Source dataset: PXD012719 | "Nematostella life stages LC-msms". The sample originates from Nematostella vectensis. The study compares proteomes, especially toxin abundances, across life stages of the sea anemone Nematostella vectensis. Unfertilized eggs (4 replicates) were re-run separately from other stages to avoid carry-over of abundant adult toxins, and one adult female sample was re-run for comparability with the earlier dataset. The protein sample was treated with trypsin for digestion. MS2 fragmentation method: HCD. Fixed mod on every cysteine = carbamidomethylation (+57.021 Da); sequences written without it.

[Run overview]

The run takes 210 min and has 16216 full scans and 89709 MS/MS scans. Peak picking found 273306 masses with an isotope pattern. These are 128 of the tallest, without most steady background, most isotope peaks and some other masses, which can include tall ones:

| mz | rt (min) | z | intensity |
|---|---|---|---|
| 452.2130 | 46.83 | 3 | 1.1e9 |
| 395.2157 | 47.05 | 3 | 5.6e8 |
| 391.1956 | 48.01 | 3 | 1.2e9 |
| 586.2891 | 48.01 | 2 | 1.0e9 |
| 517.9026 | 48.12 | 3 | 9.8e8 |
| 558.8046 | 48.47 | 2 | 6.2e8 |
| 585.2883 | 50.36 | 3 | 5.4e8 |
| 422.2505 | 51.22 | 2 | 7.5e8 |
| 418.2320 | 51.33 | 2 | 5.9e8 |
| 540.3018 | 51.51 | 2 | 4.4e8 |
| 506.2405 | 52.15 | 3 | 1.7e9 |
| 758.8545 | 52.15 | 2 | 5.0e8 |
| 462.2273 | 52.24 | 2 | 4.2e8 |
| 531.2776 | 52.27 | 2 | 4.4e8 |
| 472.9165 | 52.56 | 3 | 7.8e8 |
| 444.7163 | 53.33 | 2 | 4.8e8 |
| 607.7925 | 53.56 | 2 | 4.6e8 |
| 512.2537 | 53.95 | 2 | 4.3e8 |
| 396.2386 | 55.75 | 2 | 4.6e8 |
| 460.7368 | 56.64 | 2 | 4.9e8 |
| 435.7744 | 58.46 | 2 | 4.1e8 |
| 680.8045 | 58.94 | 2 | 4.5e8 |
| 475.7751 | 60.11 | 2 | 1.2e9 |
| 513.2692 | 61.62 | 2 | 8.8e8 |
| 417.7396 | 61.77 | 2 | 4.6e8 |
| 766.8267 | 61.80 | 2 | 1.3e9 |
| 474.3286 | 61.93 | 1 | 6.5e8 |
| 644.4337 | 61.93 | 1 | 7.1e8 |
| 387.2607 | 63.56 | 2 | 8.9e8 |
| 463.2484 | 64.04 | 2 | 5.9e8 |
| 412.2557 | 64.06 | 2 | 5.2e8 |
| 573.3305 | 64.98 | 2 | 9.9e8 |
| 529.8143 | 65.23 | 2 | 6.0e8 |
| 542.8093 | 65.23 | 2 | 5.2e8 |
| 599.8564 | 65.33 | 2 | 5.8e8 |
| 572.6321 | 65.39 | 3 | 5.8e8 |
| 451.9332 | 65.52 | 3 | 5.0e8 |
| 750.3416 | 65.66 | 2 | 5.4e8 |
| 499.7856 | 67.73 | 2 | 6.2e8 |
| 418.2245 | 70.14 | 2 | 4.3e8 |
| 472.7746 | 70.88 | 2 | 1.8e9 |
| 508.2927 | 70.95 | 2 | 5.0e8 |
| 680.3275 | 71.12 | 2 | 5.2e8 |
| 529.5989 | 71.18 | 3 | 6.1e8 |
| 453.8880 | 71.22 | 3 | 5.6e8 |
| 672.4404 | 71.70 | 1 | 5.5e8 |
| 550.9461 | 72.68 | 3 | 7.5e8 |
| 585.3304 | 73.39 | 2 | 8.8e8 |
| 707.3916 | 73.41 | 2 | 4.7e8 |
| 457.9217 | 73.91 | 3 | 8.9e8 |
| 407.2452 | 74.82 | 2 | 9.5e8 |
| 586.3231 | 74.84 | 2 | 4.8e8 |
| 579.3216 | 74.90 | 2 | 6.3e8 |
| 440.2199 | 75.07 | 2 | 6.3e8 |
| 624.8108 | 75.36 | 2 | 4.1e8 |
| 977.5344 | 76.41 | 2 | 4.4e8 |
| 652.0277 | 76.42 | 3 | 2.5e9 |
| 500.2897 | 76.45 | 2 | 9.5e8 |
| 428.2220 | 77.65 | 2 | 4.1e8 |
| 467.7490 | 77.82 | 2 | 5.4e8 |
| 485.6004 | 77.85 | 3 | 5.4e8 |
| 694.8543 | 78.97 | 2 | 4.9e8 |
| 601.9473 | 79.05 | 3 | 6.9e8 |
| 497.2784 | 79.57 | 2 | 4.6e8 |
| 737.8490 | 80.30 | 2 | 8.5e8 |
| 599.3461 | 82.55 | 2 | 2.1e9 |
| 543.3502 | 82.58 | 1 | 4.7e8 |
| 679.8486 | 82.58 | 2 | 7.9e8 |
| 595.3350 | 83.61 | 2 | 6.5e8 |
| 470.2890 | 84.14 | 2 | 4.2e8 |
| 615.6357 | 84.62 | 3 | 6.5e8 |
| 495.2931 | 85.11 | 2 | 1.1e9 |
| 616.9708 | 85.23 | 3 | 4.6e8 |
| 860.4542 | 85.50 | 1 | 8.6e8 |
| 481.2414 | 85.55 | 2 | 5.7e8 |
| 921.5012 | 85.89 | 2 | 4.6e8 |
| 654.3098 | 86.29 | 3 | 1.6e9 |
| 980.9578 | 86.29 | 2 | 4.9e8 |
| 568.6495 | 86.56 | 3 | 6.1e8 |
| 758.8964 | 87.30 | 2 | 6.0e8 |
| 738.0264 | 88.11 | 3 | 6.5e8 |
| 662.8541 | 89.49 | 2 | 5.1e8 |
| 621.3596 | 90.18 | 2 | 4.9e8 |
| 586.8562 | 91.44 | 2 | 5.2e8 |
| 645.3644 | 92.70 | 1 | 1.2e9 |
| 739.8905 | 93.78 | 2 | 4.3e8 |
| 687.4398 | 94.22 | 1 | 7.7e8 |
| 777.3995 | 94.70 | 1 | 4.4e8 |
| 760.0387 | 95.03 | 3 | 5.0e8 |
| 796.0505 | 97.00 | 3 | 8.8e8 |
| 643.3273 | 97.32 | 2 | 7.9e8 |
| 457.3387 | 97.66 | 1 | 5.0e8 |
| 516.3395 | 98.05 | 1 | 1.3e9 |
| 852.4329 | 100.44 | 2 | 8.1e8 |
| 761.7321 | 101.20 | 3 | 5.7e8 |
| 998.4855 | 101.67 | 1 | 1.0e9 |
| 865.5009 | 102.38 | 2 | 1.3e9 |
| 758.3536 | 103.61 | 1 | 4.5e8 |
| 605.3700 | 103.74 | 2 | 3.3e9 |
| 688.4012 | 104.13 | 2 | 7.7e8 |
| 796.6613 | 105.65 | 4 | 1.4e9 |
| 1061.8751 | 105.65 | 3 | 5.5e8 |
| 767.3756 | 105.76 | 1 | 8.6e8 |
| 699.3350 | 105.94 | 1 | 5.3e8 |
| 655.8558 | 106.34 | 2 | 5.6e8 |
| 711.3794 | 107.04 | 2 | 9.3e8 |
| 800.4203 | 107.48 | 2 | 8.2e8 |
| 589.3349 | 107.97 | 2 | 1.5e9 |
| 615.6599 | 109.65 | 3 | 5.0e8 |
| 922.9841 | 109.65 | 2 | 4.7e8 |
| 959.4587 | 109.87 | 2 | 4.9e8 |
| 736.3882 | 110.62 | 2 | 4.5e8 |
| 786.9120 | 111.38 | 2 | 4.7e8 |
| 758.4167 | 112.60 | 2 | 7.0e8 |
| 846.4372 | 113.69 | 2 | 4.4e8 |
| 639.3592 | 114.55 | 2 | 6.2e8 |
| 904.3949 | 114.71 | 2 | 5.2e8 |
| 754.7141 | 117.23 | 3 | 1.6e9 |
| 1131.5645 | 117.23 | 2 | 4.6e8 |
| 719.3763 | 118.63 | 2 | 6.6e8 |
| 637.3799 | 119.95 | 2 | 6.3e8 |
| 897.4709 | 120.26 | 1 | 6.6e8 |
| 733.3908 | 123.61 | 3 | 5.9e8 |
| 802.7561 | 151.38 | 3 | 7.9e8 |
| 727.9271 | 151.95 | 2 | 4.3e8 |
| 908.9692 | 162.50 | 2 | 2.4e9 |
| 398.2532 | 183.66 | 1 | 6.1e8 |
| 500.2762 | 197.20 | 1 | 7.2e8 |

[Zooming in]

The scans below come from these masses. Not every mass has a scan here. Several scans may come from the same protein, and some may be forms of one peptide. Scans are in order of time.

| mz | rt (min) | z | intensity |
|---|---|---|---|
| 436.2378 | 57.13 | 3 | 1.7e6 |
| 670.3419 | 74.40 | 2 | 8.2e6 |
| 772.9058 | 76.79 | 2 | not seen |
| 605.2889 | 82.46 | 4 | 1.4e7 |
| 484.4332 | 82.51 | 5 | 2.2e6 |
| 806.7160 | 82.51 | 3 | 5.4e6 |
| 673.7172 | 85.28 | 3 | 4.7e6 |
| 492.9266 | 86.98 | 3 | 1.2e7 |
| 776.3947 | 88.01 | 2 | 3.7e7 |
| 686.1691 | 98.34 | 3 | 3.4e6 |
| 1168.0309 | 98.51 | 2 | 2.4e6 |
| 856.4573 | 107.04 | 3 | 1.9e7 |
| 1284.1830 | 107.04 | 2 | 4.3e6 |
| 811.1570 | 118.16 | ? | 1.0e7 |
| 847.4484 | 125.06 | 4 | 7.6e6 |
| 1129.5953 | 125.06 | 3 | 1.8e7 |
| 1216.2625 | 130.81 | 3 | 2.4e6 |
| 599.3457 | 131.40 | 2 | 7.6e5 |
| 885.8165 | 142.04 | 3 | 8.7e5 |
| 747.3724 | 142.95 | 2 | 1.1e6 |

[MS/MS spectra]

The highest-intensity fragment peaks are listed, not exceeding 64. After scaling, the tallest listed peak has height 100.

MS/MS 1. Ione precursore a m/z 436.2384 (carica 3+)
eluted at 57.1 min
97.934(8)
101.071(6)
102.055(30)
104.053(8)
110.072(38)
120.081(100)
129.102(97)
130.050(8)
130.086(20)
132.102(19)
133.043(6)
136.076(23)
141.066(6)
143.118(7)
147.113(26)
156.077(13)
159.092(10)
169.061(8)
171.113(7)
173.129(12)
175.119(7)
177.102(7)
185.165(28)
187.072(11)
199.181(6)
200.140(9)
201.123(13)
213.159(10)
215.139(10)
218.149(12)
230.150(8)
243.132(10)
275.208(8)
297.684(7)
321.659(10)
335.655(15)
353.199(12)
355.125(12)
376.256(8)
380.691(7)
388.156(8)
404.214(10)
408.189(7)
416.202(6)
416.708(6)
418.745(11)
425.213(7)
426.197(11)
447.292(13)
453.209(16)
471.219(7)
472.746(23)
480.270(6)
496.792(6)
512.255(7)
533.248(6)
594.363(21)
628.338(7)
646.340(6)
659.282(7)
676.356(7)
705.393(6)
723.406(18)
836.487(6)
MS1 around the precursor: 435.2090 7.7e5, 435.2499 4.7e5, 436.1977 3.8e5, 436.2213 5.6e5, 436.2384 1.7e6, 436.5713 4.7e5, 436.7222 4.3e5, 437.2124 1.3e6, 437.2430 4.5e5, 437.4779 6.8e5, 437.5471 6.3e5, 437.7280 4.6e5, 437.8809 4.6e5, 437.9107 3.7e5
Marked peaks: y1 +K (147.113); y2 +K (275.208); y3 +T (376.256); y4 +A (447.292); y5 +F (594.363); y5^2+ (297.684); y6 +E (723.406); y7 +I (836.487); y7^2+ (418.745); y9^2+ +GV (496.792); b5 (471.219); y1-H2O (129.102); y1-NH3 (130.086); y6-H2O (705.393); y6-H2O^2+ (353.199); b2-NH3 (169.061); b4-NH3 (355.125); b5-H2O (453.209); a1 (101.071); E immonium (102.055); F immonium (120.081)
Best candidate: QGEGVIEFATKK - 0.99
Source protein: RRM domain-containing protein (NEMVEDRAFT_v1g199162, A7RM69)

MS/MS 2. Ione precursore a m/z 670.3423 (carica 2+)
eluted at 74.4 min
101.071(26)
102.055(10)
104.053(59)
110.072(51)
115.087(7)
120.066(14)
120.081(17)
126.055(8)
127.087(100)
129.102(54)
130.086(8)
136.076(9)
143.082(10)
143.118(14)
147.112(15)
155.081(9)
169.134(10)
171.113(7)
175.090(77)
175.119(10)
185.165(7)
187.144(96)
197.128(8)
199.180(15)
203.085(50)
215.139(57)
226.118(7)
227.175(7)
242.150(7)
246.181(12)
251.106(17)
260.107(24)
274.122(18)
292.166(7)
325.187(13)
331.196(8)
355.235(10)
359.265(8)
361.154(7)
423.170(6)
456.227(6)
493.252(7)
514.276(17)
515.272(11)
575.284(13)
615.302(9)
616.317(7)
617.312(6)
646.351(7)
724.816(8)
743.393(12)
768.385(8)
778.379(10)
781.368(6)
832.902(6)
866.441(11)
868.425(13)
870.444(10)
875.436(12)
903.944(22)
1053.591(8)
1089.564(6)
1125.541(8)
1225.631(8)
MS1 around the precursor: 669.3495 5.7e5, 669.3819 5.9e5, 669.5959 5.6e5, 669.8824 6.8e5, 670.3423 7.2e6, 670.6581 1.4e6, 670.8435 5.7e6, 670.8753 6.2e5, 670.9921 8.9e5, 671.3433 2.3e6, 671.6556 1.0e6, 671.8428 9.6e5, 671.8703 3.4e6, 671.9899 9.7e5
Marked peaks: y1 +T (120.066); y2 +M (251.106); y5 +PVQ (575.284); y7 +YK (866.441); y9 +MQ (1125.541); b2 +TL (215.139); b9 (1089.564); y1-H2O (102.055); y3-H2O (361.154); b2-H2O (197.128); b4-H2O (456.227); a2 (187.144); int(PVQ) (325.187); int(MQY) (423.170); Q immonium (101.071); M immonium (104.053); Y immonium (136.076)
Best candidate: TLMQYKPVQMT - 0.99
Source protein: Perilipin (NEMVEDRAFT_v1g237612, A7SZB9)

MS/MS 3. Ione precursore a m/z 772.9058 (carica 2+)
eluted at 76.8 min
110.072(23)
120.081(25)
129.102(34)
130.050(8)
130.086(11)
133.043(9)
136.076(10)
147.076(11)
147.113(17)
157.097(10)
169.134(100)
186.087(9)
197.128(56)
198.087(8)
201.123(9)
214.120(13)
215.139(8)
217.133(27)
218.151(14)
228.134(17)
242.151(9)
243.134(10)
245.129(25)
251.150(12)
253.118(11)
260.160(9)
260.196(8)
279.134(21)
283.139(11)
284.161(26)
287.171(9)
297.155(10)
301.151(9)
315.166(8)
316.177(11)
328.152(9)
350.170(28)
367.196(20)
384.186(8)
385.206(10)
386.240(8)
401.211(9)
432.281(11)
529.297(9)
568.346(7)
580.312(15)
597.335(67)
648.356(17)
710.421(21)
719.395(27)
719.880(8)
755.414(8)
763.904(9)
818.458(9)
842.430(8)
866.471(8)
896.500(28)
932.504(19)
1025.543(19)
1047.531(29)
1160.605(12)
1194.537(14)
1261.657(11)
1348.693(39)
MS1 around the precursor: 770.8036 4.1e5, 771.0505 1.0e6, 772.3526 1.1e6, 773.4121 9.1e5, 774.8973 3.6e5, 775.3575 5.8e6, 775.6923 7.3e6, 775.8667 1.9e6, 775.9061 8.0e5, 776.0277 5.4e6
Marked peaks: y1 +K (147.113); y2 +A (218.151); y4 +TL (432.281); y6 +SE (648.356); y7 +A (719.395); y8 +V (818.458); y9 +N (932.504); y10 +D (1047.531); y11 +I (1160.605); y12 +T (1261.657); y13 +S (1348.693); b2 +PV (197.128); b3 +S (284.161); b4 +T (385.206); y1-H2O (129.102); y1-NH3 (130.086); y2-NH3 (201.123); b4-H2O (367.196); a2 (169.134); precursor-H2O^2+ (763.904); int(NV) (214.120); int(TI) (215.139)
Best candidate: PVSTIDNVASETLAK - 0.90
Source protein: Perilipin (NEMVEDRAFT_v1g237612, A7SZB9)

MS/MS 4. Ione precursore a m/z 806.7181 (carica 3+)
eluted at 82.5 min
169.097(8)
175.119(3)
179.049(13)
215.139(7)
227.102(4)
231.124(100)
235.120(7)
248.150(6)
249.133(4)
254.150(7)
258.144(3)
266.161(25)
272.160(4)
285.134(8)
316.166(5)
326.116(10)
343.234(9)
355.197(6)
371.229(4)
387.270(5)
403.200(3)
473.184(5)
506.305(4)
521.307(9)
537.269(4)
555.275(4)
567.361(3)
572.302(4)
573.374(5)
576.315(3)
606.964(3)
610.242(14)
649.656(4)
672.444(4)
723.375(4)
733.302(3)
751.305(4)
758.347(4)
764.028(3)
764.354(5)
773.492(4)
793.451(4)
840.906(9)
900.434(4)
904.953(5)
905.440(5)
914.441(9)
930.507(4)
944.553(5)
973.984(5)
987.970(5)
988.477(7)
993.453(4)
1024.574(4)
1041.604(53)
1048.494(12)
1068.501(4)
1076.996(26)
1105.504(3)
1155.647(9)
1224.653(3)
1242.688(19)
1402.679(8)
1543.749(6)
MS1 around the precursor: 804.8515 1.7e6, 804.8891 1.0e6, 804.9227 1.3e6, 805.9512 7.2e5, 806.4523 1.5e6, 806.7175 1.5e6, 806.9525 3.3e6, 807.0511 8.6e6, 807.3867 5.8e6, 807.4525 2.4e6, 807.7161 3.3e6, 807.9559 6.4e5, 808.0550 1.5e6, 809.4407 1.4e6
Marked peaks: y1 +C (179.049); y2 +F (326.116); y3 +F (473.184); y4 +H (610.242); y8 (1048.494); y11 +PEK (1402.679); y18^2+ (1076.996); b2 +KH (266.161); b16^2+ (904.953); b2-H2O (248.150); b2-NH3 (249.133); int(PAF) (316.166); int(PEK) (355.197); int(PAFS) (403.200); int(PDIIH) (576.315)
Best candidate: KHPAFSSTCPEKPDIIHFFC - 0.90
Source protein: GST C-terminal domain-containing protein (NEMVEDRAFT_v1g247826, A7SWL2)

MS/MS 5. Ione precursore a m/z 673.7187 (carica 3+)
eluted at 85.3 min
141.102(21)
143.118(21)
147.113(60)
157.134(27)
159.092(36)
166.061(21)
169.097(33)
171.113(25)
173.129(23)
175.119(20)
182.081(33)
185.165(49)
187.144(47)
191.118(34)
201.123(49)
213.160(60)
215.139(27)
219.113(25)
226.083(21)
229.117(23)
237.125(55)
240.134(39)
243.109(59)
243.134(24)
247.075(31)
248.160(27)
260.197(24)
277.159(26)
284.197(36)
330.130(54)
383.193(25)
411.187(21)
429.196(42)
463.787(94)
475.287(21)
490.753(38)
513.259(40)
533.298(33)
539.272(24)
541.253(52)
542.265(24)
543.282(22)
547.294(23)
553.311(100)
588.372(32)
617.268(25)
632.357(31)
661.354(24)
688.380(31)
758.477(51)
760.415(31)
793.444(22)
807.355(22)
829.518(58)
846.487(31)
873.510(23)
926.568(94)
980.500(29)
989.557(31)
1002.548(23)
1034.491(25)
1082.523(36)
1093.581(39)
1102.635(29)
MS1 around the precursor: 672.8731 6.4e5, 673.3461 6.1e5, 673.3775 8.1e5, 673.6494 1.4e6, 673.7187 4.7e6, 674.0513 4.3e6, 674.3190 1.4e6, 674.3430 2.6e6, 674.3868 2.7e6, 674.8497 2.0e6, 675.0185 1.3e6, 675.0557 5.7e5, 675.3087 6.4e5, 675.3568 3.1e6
Marked peaks: y1 +K (147.113); y2 +T (248.160); y4 +NL (475.287); y5 +L (588.372); y7 +AV (758.477); y8 +A (829.518); y9 +P (926.568); y9^2+ (463.787); b2 +FA (219.113); b5 +NAH (541.253); b9 (980.500); b9^2+ (490.753); b10 +L (1093.581); b10^2+ (547.294); a2 (191.118); a5 (513.259); int(PAA) (240.134); int(AVL) (284.197)
Best candidate: FANAHPVKDLPAAVLNLTK - 0.99
Source protein: Perilipin (NEMVEDRAFT_v1g237612, A7SZB9)

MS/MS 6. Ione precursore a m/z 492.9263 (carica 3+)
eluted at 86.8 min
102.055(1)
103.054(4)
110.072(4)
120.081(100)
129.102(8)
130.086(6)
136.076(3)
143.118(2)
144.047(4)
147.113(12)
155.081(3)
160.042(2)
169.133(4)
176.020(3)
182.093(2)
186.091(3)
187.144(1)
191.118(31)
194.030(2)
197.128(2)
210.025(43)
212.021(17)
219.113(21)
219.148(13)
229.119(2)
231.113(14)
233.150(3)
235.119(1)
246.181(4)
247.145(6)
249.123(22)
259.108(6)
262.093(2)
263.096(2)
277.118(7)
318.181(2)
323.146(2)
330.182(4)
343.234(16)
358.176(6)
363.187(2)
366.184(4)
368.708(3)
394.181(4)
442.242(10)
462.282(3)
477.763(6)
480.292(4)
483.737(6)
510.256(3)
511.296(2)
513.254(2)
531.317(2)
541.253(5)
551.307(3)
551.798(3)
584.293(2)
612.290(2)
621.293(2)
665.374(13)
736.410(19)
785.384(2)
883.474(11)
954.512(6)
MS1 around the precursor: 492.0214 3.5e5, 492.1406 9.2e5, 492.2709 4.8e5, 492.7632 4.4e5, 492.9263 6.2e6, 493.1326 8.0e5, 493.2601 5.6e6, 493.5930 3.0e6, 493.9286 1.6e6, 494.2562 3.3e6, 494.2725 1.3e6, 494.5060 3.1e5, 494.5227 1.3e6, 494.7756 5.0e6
Marked peaks: y1 +K (147.113); y2 +V (246.181); y3 +P (343.234); y4 +H (480.292); y6 +NA (665.374); y7 +A (736.410); y7^2+ (368.708); y8 +F (883.474); y8^2+ (442.242); y9 +A (954.512); y9^2+ (477.763); b2 +EF (277.118); y1-H2O (129.102); y1-NH3 (130.086); y4-H2O (462.282); b2-H2O (259.108); b3-H2O (358.176); a1 (102.055); a2 (249.123); int(PV-CO) (169.133); int(FA-CO) (191.118); int(PV) (197.128); int(FA) (219.113); int(FV-CO) (219.148); int(HP) (235.119); int(FV) (247.145); int(VFA) (318.181); int(NAH) (323.146); int(ANAH) (394.181); H immonium (110.072); F immonium (120.081)
Best candidate: EFVFAFANAHPVK - 0.99
Source protein: Perilipin (NEMVEDRAFT_v1g237612, A7SZB9)

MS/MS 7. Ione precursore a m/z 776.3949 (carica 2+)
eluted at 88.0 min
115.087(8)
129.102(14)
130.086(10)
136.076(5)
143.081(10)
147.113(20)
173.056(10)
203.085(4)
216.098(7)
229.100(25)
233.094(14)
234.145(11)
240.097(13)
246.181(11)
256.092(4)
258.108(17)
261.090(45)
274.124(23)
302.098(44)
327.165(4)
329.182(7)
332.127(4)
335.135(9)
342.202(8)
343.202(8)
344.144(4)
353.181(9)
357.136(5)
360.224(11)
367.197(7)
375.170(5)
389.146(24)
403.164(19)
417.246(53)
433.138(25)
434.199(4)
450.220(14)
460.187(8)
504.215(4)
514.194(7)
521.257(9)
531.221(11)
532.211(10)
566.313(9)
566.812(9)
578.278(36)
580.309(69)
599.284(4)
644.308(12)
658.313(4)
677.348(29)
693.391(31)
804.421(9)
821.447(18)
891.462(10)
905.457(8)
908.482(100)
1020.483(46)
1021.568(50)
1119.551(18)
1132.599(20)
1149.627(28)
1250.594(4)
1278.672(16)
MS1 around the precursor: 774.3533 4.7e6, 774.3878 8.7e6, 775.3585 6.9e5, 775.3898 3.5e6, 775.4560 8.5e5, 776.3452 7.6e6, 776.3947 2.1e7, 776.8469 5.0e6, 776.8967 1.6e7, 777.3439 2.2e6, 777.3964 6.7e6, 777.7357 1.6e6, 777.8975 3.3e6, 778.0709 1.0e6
Marked peaks: y1 +K (147.113); y2 +V (246.181); y3 +N (360.224); y4 +G (417.246); y5 +Y (580.309); y6 +I (693.391); y7 +Q (821.447); y8 +S (908.482); y9 +L (1021.568); y10 +Q (1149.627); y11 +E (1278.672); b2 +AA (143.081); b3 +M (274.124); b4 +E (403.164); b5 +Q (531.221); b6 +L (644.308); y1-H2O (129.102); y1-NH3 (130.086); y3-NH3 (343.202); y7-NH3 (804.421); y8-NH3 (891.462); y10-NH3 (1132.599); y10-H2O^2+ (566.313); b5-NH3 (514.194); a2 (115.087); a4 (375.170); int(AM) (203.085); int(SQ) (216.098); int(ME-CO) (233.094); int(EQ-H2O) (240.097); int(EQ) (258.108); int(ME) (261.090); int(QLS) (329.182); int(AME) (332.127); int(YGN) (335.135); int(MEQ) (389.146); int(AMEQ) (460.187); Y immonium (136.076); y10-H2O^2+ M+1 (566.812)
Best candidate: AAMEQLSQIYGNVK - 0.99
Source protein: Perilipin (NEMVEDRAFT_v1g237612, A7SZB9)

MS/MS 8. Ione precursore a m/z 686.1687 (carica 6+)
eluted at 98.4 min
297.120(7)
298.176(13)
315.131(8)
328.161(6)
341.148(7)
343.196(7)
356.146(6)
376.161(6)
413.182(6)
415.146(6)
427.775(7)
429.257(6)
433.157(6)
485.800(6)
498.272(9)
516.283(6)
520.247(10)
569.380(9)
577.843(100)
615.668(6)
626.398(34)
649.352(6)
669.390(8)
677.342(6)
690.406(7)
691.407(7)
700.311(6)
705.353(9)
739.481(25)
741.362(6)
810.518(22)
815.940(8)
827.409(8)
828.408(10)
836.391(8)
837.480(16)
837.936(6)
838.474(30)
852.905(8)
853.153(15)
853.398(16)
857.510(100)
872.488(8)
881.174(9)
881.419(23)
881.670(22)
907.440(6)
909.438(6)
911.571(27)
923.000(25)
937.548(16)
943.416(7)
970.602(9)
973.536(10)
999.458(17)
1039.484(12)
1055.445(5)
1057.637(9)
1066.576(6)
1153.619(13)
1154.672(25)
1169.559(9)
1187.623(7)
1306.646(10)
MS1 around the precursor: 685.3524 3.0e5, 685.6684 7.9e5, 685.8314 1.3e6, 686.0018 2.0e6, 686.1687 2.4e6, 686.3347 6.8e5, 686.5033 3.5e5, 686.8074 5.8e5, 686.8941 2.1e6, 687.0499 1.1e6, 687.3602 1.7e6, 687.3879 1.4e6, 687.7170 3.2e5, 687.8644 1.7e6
Marked peaks: y6 (827.409); y8 +PD (1039.484); y8^2+ (520.247); y11 +PGL (1306.646); b3 +VNN (328.161); y21-NH3^2+ (1169.559); y6 M+1 (828.408)
Best candidate: VNNFLLSDNMPKDEHGNKGFLCGSKPGLPDCYFLPK picked at isotope +3 - 0.40; alternatively VNNFLLSDN(deam)MPKDEHGNKGFLCGSKPGLPDCYFLPK picked at isotope +2 - 0.10; alternatively VNNFLLSDNMPKDEHGN(deam)KGFLCGSKPGLPDCYFLPK picked at isotope +2 - 0.05
A deamidated peptide is hard to tell from a heavier isotope of the unmodified one.
Source protein: GST C-terminal domain-containing protein (NEMVEDRAFT_v1g247826, A7SWL2), if the peptide is right

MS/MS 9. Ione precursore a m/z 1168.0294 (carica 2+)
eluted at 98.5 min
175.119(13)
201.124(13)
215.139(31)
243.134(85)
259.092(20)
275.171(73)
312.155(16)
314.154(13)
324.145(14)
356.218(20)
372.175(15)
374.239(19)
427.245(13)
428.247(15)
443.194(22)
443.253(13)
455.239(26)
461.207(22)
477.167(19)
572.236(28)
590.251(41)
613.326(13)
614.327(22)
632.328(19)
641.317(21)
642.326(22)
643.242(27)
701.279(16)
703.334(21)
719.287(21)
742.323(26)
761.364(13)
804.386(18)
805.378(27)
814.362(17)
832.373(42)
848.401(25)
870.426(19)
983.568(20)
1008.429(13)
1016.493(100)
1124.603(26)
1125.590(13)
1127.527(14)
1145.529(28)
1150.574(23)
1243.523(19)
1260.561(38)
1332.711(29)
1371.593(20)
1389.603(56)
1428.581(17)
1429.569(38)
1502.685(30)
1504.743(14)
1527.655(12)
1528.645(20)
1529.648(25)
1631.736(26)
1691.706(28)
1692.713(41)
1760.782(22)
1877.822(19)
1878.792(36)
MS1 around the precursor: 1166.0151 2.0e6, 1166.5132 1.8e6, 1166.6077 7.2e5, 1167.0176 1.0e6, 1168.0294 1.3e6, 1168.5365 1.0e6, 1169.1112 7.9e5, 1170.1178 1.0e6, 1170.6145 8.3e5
Marked peaks: y2 +KQ (275.171); y3 +V (374.239); y5 +EE (632.328); y6 +E (761.364); y7 +S (848.401); y9 +PA (1016.493); y10 +E (1145.529); y11 +D (1260.561); y12 +E (1389.603); y13 +I (1502.685); y14 +E (1631.736); y15 +E (1760.782); b2 +LE (243.134); b3 +I (356.218); b4 +S (443.253); b6 +ME (703.334); b7 +E (832.373); y10-H2O (1127.527); y11-NH3 (1243.523); y12-H2O (1371.593); b7-H2O (814.362); a2 (215.139); a7 (804.386); int(IS) (201.124); int(EE) (259.092); int(EEI) (372.175); int(EISM) (461.207); int(SMEE) (477.167)
Best candidate: LEISMEEIEDEPASEEEVKQ picked at isotope +1 - 0.99
Source protein: Perilipin (NEMVEDRAFT_v1g237612, A7SZB9)

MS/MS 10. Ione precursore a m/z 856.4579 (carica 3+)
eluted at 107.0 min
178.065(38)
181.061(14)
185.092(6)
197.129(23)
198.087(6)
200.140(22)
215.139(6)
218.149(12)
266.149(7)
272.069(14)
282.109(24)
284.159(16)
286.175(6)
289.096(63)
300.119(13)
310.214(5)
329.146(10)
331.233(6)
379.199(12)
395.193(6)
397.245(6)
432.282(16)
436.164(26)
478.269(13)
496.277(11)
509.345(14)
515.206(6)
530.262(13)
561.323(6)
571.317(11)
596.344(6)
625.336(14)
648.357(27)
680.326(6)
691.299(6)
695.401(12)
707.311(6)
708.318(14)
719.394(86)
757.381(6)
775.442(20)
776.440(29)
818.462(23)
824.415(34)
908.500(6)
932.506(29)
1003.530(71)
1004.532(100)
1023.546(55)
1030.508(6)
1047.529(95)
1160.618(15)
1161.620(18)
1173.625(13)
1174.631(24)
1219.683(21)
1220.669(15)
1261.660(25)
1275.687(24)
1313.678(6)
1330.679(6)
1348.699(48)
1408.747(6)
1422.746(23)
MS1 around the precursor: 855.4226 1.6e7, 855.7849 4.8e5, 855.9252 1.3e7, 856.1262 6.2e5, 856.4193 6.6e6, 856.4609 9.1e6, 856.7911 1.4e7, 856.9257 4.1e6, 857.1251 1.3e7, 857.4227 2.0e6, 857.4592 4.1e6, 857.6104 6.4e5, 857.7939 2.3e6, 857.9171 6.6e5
Against scan 3, the neutral mass is about 1022.55 Da heavier. Recurring here: scan 3's y6, y7, y8, y9, y10, y11, y12 and y13.
Marked peaks: y2 +AK (218.149); y3 +L (331.233); y4 +T (432.282); y5 +E (561.323); y6 +S (648.357); y7 +A (719.394); y8 +V (818.462); y9 +N (932.506); y10 +D (1047.529); y11 +I (1160.618); y12 +T (1261.660); y13 +S (1348.699); b2 +AK (200.140); b5 +PVI (509.345); b10 (1023.546); y10-NH3 (1030.508); y13-H2O (1330.679); int(PVS-H2O) (266.149); int(PVS) (284.159); int(TLA) (286.175); int(PVI) (310.214); int(VND) (329.146); int(PVIGE) (496.277); y11 M+1 (1161.620)
Best candidate: AKPVIGEVNDPVSTIDNVASETLAK - 0.99
Source protein: Perilipin (NEMVEDRAFT_v1g237612, A7SZB9)

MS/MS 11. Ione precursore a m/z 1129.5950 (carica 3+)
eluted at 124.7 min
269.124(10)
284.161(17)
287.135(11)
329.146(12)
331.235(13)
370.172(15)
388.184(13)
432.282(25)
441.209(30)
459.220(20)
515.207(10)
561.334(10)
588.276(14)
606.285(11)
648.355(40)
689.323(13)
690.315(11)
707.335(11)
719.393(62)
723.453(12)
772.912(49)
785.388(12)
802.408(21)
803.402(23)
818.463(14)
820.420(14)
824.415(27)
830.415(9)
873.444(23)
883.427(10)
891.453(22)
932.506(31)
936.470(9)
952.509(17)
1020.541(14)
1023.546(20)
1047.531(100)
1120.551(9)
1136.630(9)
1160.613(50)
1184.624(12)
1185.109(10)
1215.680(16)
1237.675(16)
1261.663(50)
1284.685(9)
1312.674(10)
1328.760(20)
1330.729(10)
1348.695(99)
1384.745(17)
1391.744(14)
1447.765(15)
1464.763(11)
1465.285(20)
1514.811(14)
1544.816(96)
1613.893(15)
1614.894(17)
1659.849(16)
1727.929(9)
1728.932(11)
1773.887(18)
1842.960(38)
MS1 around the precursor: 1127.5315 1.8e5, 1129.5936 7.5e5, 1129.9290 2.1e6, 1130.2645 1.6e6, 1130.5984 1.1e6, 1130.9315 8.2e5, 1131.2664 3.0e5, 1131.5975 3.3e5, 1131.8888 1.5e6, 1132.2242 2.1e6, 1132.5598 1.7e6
Relative to scan 10, this peptide measures about 819.41 Da heavier. The peaks in common include scan 10's y6, y7, y8, y9, y10, y11, y12 and y13. Moved by the same mass: that scan's b5 to 1328.760 (b13 here), b10 to 1842.960 (b18 here).
Marked peaks: y3 +LAK (331.235); y4 +T (432.282); y6 +SE (648.355); y7 +A (719.393); y8 +V (818.463); y9 +N (932.506); y10 +D (1047.531); y11 +I (1160.613); y12 +T (1261.663); y13 +S (1348.695); y14 +V (1447.765); y15 +P (1544.816); y15^2+ (772.912); y16 +D (1659.849); y17 +N (1773.887); y23^2+ (1184.624); b3 +ATN (287.135); b4 +T (388.184); b5 +A (459.220); b6 +F (606.285); b7 +T (707.335); b8 +L (820.420); b9 +A (891.453); b12 +KPV (1215.680); b13 +I (1328.760); b15 +GE (1514.811); b16 +V (1613.893); b17 +N (1727.929); b18 +D (1842.960); b3-H2O (269.124); b4-H2O (370.172); b5-H2O (441.209); b6-H2O (588.276); b7-H2O (689.323); b7-NH3 (690.315); b8-H2O (802.408); b9-H2O (873.444); int(PVS) (284.161); int(VND) (329.146); b16 M+1 (1614.894); b17 M+1 (1728.932)
Best candidate: ATNTAFTLAKPVIGEVNDPVSTIDNVASETLAK - 0.99
Source protein: Perilipin (NEMVEDRAFT_v1g237612, A7SZB9)

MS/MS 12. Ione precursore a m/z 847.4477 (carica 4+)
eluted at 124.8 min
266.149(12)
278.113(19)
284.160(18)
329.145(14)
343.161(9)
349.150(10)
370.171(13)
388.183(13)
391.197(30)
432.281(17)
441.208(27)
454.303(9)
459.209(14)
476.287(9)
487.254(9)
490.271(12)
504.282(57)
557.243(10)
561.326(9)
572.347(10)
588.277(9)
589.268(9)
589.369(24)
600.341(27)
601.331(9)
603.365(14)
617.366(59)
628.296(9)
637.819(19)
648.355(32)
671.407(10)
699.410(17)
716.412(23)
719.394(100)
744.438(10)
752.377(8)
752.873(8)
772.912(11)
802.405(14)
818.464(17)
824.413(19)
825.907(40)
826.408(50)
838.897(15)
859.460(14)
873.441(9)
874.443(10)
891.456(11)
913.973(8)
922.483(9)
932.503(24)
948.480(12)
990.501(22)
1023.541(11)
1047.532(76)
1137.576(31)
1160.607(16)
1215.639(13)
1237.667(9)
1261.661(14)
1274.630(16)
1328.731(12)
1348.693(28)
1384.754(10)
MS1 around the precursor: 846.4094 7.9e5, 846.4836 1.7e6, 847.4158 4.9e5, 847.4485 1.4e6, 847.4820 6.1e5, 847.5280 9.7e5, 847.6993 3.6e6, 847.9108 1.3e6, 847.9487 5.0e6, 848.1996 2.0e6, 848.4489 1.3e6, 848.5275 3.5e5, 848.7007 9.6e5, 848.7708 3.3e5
The same neutral mass as scan 11, in a different charge state and at about the same time. Recurring here: that scan's y7, y8, y9, y10, y11, y12, y13 and y15^2+.
Marked peaks: y4 (432.281); y5 +E (561.326); y6 +S (648.355); y7 +A (719.394); y8 +V (818.464); y9 +N (932.503); y10 +D (1047.532); y11 +I (1160.607); y12 +T (1261.661); y13 +S (1348.693); y15^2+ +PV (772.912); b4 (388.183); b9 (891.456); b4-H2O (370.171); b5-H2O (441.208); b6-H2O (588.277); b8-H2O (802.405); b9-H2O (873.441); int(PVS-H2O) (266.149); int(PVS) (284.160); int(VND) (329.145); int(EVN) (343.161); b9-H2O M+1 (874.443)
Best candidate: ATNTAFTLAKPVIGEVNDPVSTIDNVASETLAK - 0.90
Source protein: Perilipin (NEMVEDRAFT_v1g237612, A7SZB9)

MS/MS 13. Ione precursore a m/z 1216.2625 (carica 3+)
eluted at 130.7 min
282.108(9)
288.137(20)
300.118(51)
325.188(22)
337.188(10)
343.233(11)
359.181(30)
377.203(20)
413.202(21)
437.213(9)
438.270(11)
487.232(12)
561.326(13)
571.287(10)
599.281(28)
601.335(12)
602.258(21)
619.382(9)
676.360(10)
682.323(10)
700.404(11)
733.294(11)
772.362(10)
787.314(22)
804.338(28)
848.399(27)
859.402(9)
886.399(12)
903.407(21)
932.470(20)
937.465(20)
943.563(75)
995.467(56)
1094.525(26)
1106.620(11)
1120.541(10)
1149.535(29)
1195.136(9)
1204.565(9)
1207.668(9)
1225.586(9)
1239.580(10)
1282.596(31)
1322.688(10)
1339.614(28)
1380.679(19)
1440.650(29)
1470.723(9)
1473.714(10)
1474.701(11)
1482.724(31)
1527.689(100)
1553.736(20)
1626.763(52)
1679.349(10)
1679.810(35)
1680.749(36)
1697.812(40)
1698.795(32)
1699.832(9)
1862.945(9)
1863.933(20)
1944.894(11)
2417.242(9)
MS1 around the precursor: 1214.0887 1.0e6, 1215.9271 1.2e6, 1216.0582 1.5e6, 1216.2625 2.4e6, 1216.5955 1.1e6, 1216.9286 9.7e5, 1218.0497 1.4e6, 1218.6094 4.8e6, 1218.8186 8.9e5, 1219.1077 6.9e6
Marked peaks: y3 +VPK (343.233); y5 +LY (619.382); y8 +PNI (943.563); y9 +Y (1106.620); y10 +T (1207.668); y11 +D (1322.688); y12 +C (1482.724); y23^2+ (1380.679); y24^2+ +W (1473.714); y28^2+ (1679.810); b3 +MGV (288.137); b7-H2O (682.323); b15-NH3 (1626.763); int(PSD-H2O) (282.108); int(PSD) (300.118); int(PNI) (325.188); int(PSDL) (413.202); int(PNIL) (438.270); int(PSDLW) (599.281); int(PNILY) (601.335); int(PNILYV) (700.404)
Best candidate: MGVPSDLWTATQLN(deam)KDYELCDTYPNILYVPK picked at isotope +1 - 0.70; alternatively MGVPSDLWTATQ(deam)LNKDYELCDTYPNILYVPK picked at isotope +1 - 0.20
Source protein: phosphatidylinositol-3,5-bisphosphate 3-phosphatase (NEMVEDRAFT_v1g235730, A7SNP0)

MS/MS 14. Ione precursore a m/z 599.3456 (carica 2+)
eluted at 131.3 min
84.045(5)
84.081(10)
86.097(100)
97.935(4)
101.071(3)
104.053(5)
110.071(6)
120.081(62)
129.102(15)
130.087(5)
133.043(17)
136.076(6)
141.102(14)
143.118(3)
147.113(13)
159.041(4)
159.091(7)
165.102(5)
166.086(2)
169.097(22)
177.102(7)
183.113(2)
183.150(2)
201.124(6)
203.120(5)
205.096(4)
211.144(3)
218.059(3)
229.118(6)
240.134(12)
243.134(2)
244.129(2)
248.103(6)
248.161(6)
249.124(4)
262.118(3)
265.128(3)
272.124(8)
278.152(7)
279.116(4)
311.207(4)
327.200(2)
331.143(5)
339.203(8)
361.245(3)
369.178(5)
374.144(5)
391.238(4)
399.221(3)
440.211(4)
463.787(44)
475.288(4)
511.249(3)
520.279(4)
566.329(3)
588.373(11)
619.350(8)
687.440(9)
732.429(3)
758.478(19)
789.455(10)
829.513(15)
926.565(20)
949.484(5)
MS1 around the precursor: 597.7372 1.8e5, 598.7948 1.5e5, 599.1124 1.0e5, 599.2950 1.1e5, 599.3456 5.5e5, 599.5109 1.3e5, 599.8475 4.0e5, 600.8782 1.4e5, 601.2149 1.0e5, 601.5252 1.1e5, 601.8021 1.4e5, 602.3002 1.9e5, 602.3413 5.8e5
Relative to scan 5, this peptide measures about 821.46 Da lighter. Recurring here: that scan's y1, y2, y4, y5, y7, y8, y9 and y9^2+. Shifted by that mass: scan 5's b9 to 159.041 (b1 here), b10 to 272.124 (b2 here).
Marked peaks: y1 +K (147.113); y2 +T (248.161); y3 +L (361.245); y4 +N (475.288); y5 +L (588.373); y6 +V (687.440); y7 +A (758.478); y8 +A (829.513); y9 +P (926.565); y9^2+ (463.787); b1 +(carb)-D (159.041); b2 +L (272.124); b3 +P (369.178); b4 +A (440.211); b5 +A (511.249); y1-H2O (129.102); y1-NH3 (130.087); a2 (244.129); int(PA-CO) (141.102); int(PA) (169.097); int(LP-CO) (183.150); int(LP) (211.144); int(PAA) (240.134); int(VLN) (327.200); int(PAAV) (339.203); int(PAAVLN) (566.329); K-NH3 immonium (84.081); L/I immonium (86.097)
Best candidate: (carb)-DLPAAVLNLTK - 0.85
Source protein: Perilipin (NEMVEDRAFT_v1g237612, A7SZB9)

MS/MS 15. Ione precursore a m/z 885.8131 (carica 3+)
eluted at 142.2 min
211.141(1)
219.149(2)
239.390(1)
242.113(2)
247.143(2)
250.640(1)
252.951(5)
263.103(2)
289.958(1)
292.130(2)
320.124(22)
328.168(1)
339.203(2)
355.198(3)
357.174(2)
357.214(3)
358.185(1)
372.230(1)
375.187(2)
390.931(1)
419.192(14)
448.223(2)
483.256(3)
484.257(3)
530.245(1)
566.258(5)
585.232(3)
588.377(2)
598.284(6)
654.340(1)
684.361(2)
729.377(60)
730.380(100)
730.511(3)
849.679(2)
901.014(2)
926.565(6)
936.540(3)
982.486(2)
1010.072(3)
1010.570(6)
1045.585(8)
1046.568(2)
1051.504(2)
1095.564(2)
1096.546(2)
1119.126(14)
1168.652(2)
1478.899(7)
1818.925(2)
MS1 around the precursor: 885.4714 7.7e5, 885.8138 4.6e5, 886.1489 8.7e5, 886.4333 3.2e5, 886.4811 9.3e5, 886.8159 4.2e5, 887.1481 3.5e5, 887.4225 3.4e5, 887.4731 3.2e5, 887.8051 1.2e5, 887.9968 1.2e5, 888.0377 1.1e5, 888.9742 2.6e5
Marked peaks: y5 (588.377); y9 (926.565); y14 (1478.899); y17^2+ +NAH (901.014); y18^2+ +A (936.540); y19^2+ +F (1010.072); y20^2+ +A (1045.585); y21^2+ +F (1119.126); y22^2+ +V (1168.652); b2 +(carb)-EF (320.124); b3 +V (419.192); b4 +F (566.258); a2 (292.130); int(PAAV) (339.203); int(KDL) (357.214); y19^2+ M+1 (1010.570)
Best candidate: (carb)-EFVFAFANAHPVKDLPAAVLNLTK - 0.40
Source protein: Perilipin (NEMVEDRAFT_v1g237612, A7SZB9), if the peptide is right

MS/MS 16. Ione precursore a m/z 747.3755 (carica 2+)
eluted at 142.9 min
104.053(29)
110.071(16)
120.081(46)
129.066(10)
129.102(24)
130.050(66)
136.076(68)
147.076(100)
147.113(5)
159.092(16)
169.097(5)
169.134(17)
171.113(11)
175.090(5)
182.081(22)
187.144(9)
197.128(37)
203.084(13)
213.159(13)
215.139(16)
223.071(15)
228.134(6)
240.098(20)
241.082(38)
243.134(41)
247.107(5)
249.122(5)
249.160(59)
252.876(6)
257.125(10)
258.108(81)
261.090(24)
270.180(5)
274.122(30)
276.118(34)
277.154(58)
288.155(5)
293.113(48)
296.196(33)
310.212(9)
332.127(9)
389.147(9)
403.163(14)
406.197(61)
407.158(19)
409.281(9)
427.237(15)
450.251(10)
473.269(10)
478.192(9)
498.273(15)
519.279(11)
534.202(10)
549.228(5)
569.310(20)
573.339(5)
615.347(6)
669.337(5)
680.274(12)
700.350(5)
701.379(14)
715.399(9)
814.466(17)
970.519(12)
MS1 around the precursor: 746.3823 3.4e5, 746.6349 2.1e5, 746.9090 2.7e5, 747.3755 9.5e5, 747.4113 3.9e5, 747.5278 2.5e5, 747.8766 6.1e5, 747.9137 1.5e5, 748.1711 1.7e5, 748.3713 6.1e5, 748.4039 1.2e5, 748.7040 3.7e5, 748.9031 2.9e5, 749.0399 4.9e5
Marked peaks: y1 +Q (147.076); y2 +E (276.118); y3 +M (407.158); y4 +A (478.192); y5 +A (549.228); y6 +M (680.274); b2 +LY (277.154); b3 +E (406.197); b4 +L (519.279); b6 +PV (715.399); b7 +V (814.466); y1-H2O (129.066); y1-NH3 (130.050); y2-H2O (258.108); y3-H2O (389.147); a2 (249.160); int(PV-CO) (169.134); int(MA-CO) (175.090); int(PV) (197.128); int(MA) (203.084); int(EL-CO) (215.139); int(EL) (243.134); int(ME) (261.090); int(MAA) (274.122); int(YE) (293.113); int(PVV) (296.196); int(LPV) (310.212); int(AME) (332.127); int(AAME) (403.163); int(LPVV) (409.281); int(PVVM) (427.237); int(PVVMA) (498.273); int(PVVMAA) (569.310); M immonium (104.053); Y immonium (136.076)
Best candidate: LYELPVVMAAMEQ - 0.99
Source protein: Perilipin (NEMVEDRAFT_v1g237612, A7SZB9)

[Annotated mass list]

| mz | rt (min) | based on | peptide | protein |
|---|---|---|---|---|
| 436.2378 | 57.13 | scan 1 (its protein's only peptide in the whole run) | QGEGVIEFATKK | RRM domain-containing protein (A7RM69) (rests on one peptide) |
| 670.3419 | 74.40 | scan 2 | TLMQYKPVQMT | Perilipin (A7SZB9) |
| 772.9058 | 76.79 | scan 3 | PVSTIDNVASETLAK | Perilipin (A7SZB9) |
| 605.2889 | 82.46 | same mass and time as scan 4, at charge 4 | KHPAFSSTCPEKPDIIHFFC | GST C-terminal domain-containing protein (A7SWL2) |
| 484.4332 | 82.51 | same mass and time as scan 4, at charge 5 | KHPAFSSTCPEKPDIIHFFC | GST C-terminal domain-containing protein (A7SWL2) |
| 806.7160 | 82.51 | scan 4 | KHPAFSSTCPEKPDIIHFFC | GST C-terminal domain-containing protein (A7SWL2) |
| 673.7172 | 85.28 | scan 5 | FANAHPVKDLPAAVLNLTK | Perilipin (A7SZB9) |
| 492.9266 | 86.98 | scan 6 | EFVFAFANAHPVK | Perilipin (A7SZB9) |
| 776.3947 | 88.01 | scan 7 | AAMEQLSQIYGNVK | Perilipin (A7SZB9) |
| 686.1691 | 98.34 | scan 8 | VNNFLLSDNMPKDEHGNKGFLCGSKPGLPDCYFLPK picked at isotope +3 (only a guess) | GST C-terminal domain-containing protein (A7SWL2), if the peptide is right |
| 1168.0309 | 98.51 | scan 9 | LEISMEEIEDEPASEEEVKQ picked at isotope +1 | Perilipin (A7SZB9) |
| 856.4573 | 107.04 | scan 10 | AKPVIGEVNDPVSTIDNVASETLAK | Perilipin (A7SZB9) |
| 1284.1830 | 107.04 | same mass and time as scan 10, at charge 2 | AKPVIGEVNDPVSTIDNVASETLAK | Perilipin (A7SZB9) |
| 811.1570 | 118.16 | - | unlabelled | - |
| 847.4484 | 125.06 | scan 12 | ATNTAFTLAKPVIGEVNDPVSTIDNVASETLAK | Perilipin (A7SZB9) |
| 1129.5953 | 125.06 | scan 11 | ATNTAFTLAKPVIGEVNDPVSTIDNVASETLAK | Perilipin (A7SZB9) |
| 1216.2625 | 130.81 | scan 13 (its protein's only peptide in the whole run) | MGVPSDLWTATQLN(deam)KDYELCDTYPNILYVPK picked at isotope +1 (uncertain) | phosphatidylinositol-3,5-bisphosphate 3-phosphatase (A7SNP0) (rests on one peptide) |
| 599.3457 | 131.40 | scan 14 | (carb)-DLPAAVLNLTK | Perilipin (A7SZB9) |
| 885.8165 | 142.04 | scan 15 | (carb)-EFVFAFANAHPVKDLPAAVLNLTK (only a guess) | Perilipin (A7SZB9), if the peptide is right |
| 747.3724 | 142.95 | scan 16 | LYELPVVMAAMEQ | Perilipin (A7SZB9) |

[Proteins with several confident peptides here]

- Scans 2, 3, 5, 6, 7, 9, 10, 11, 12, 14 and 16: 10 peptides of Perilipin (NEMVEDRAFT_v1g237612, A7SZB9). These scans cover residues 30-51, 82-114, 218-228, 277-300 and 350-369 of its 369 residues. Scan 15 may belong here too.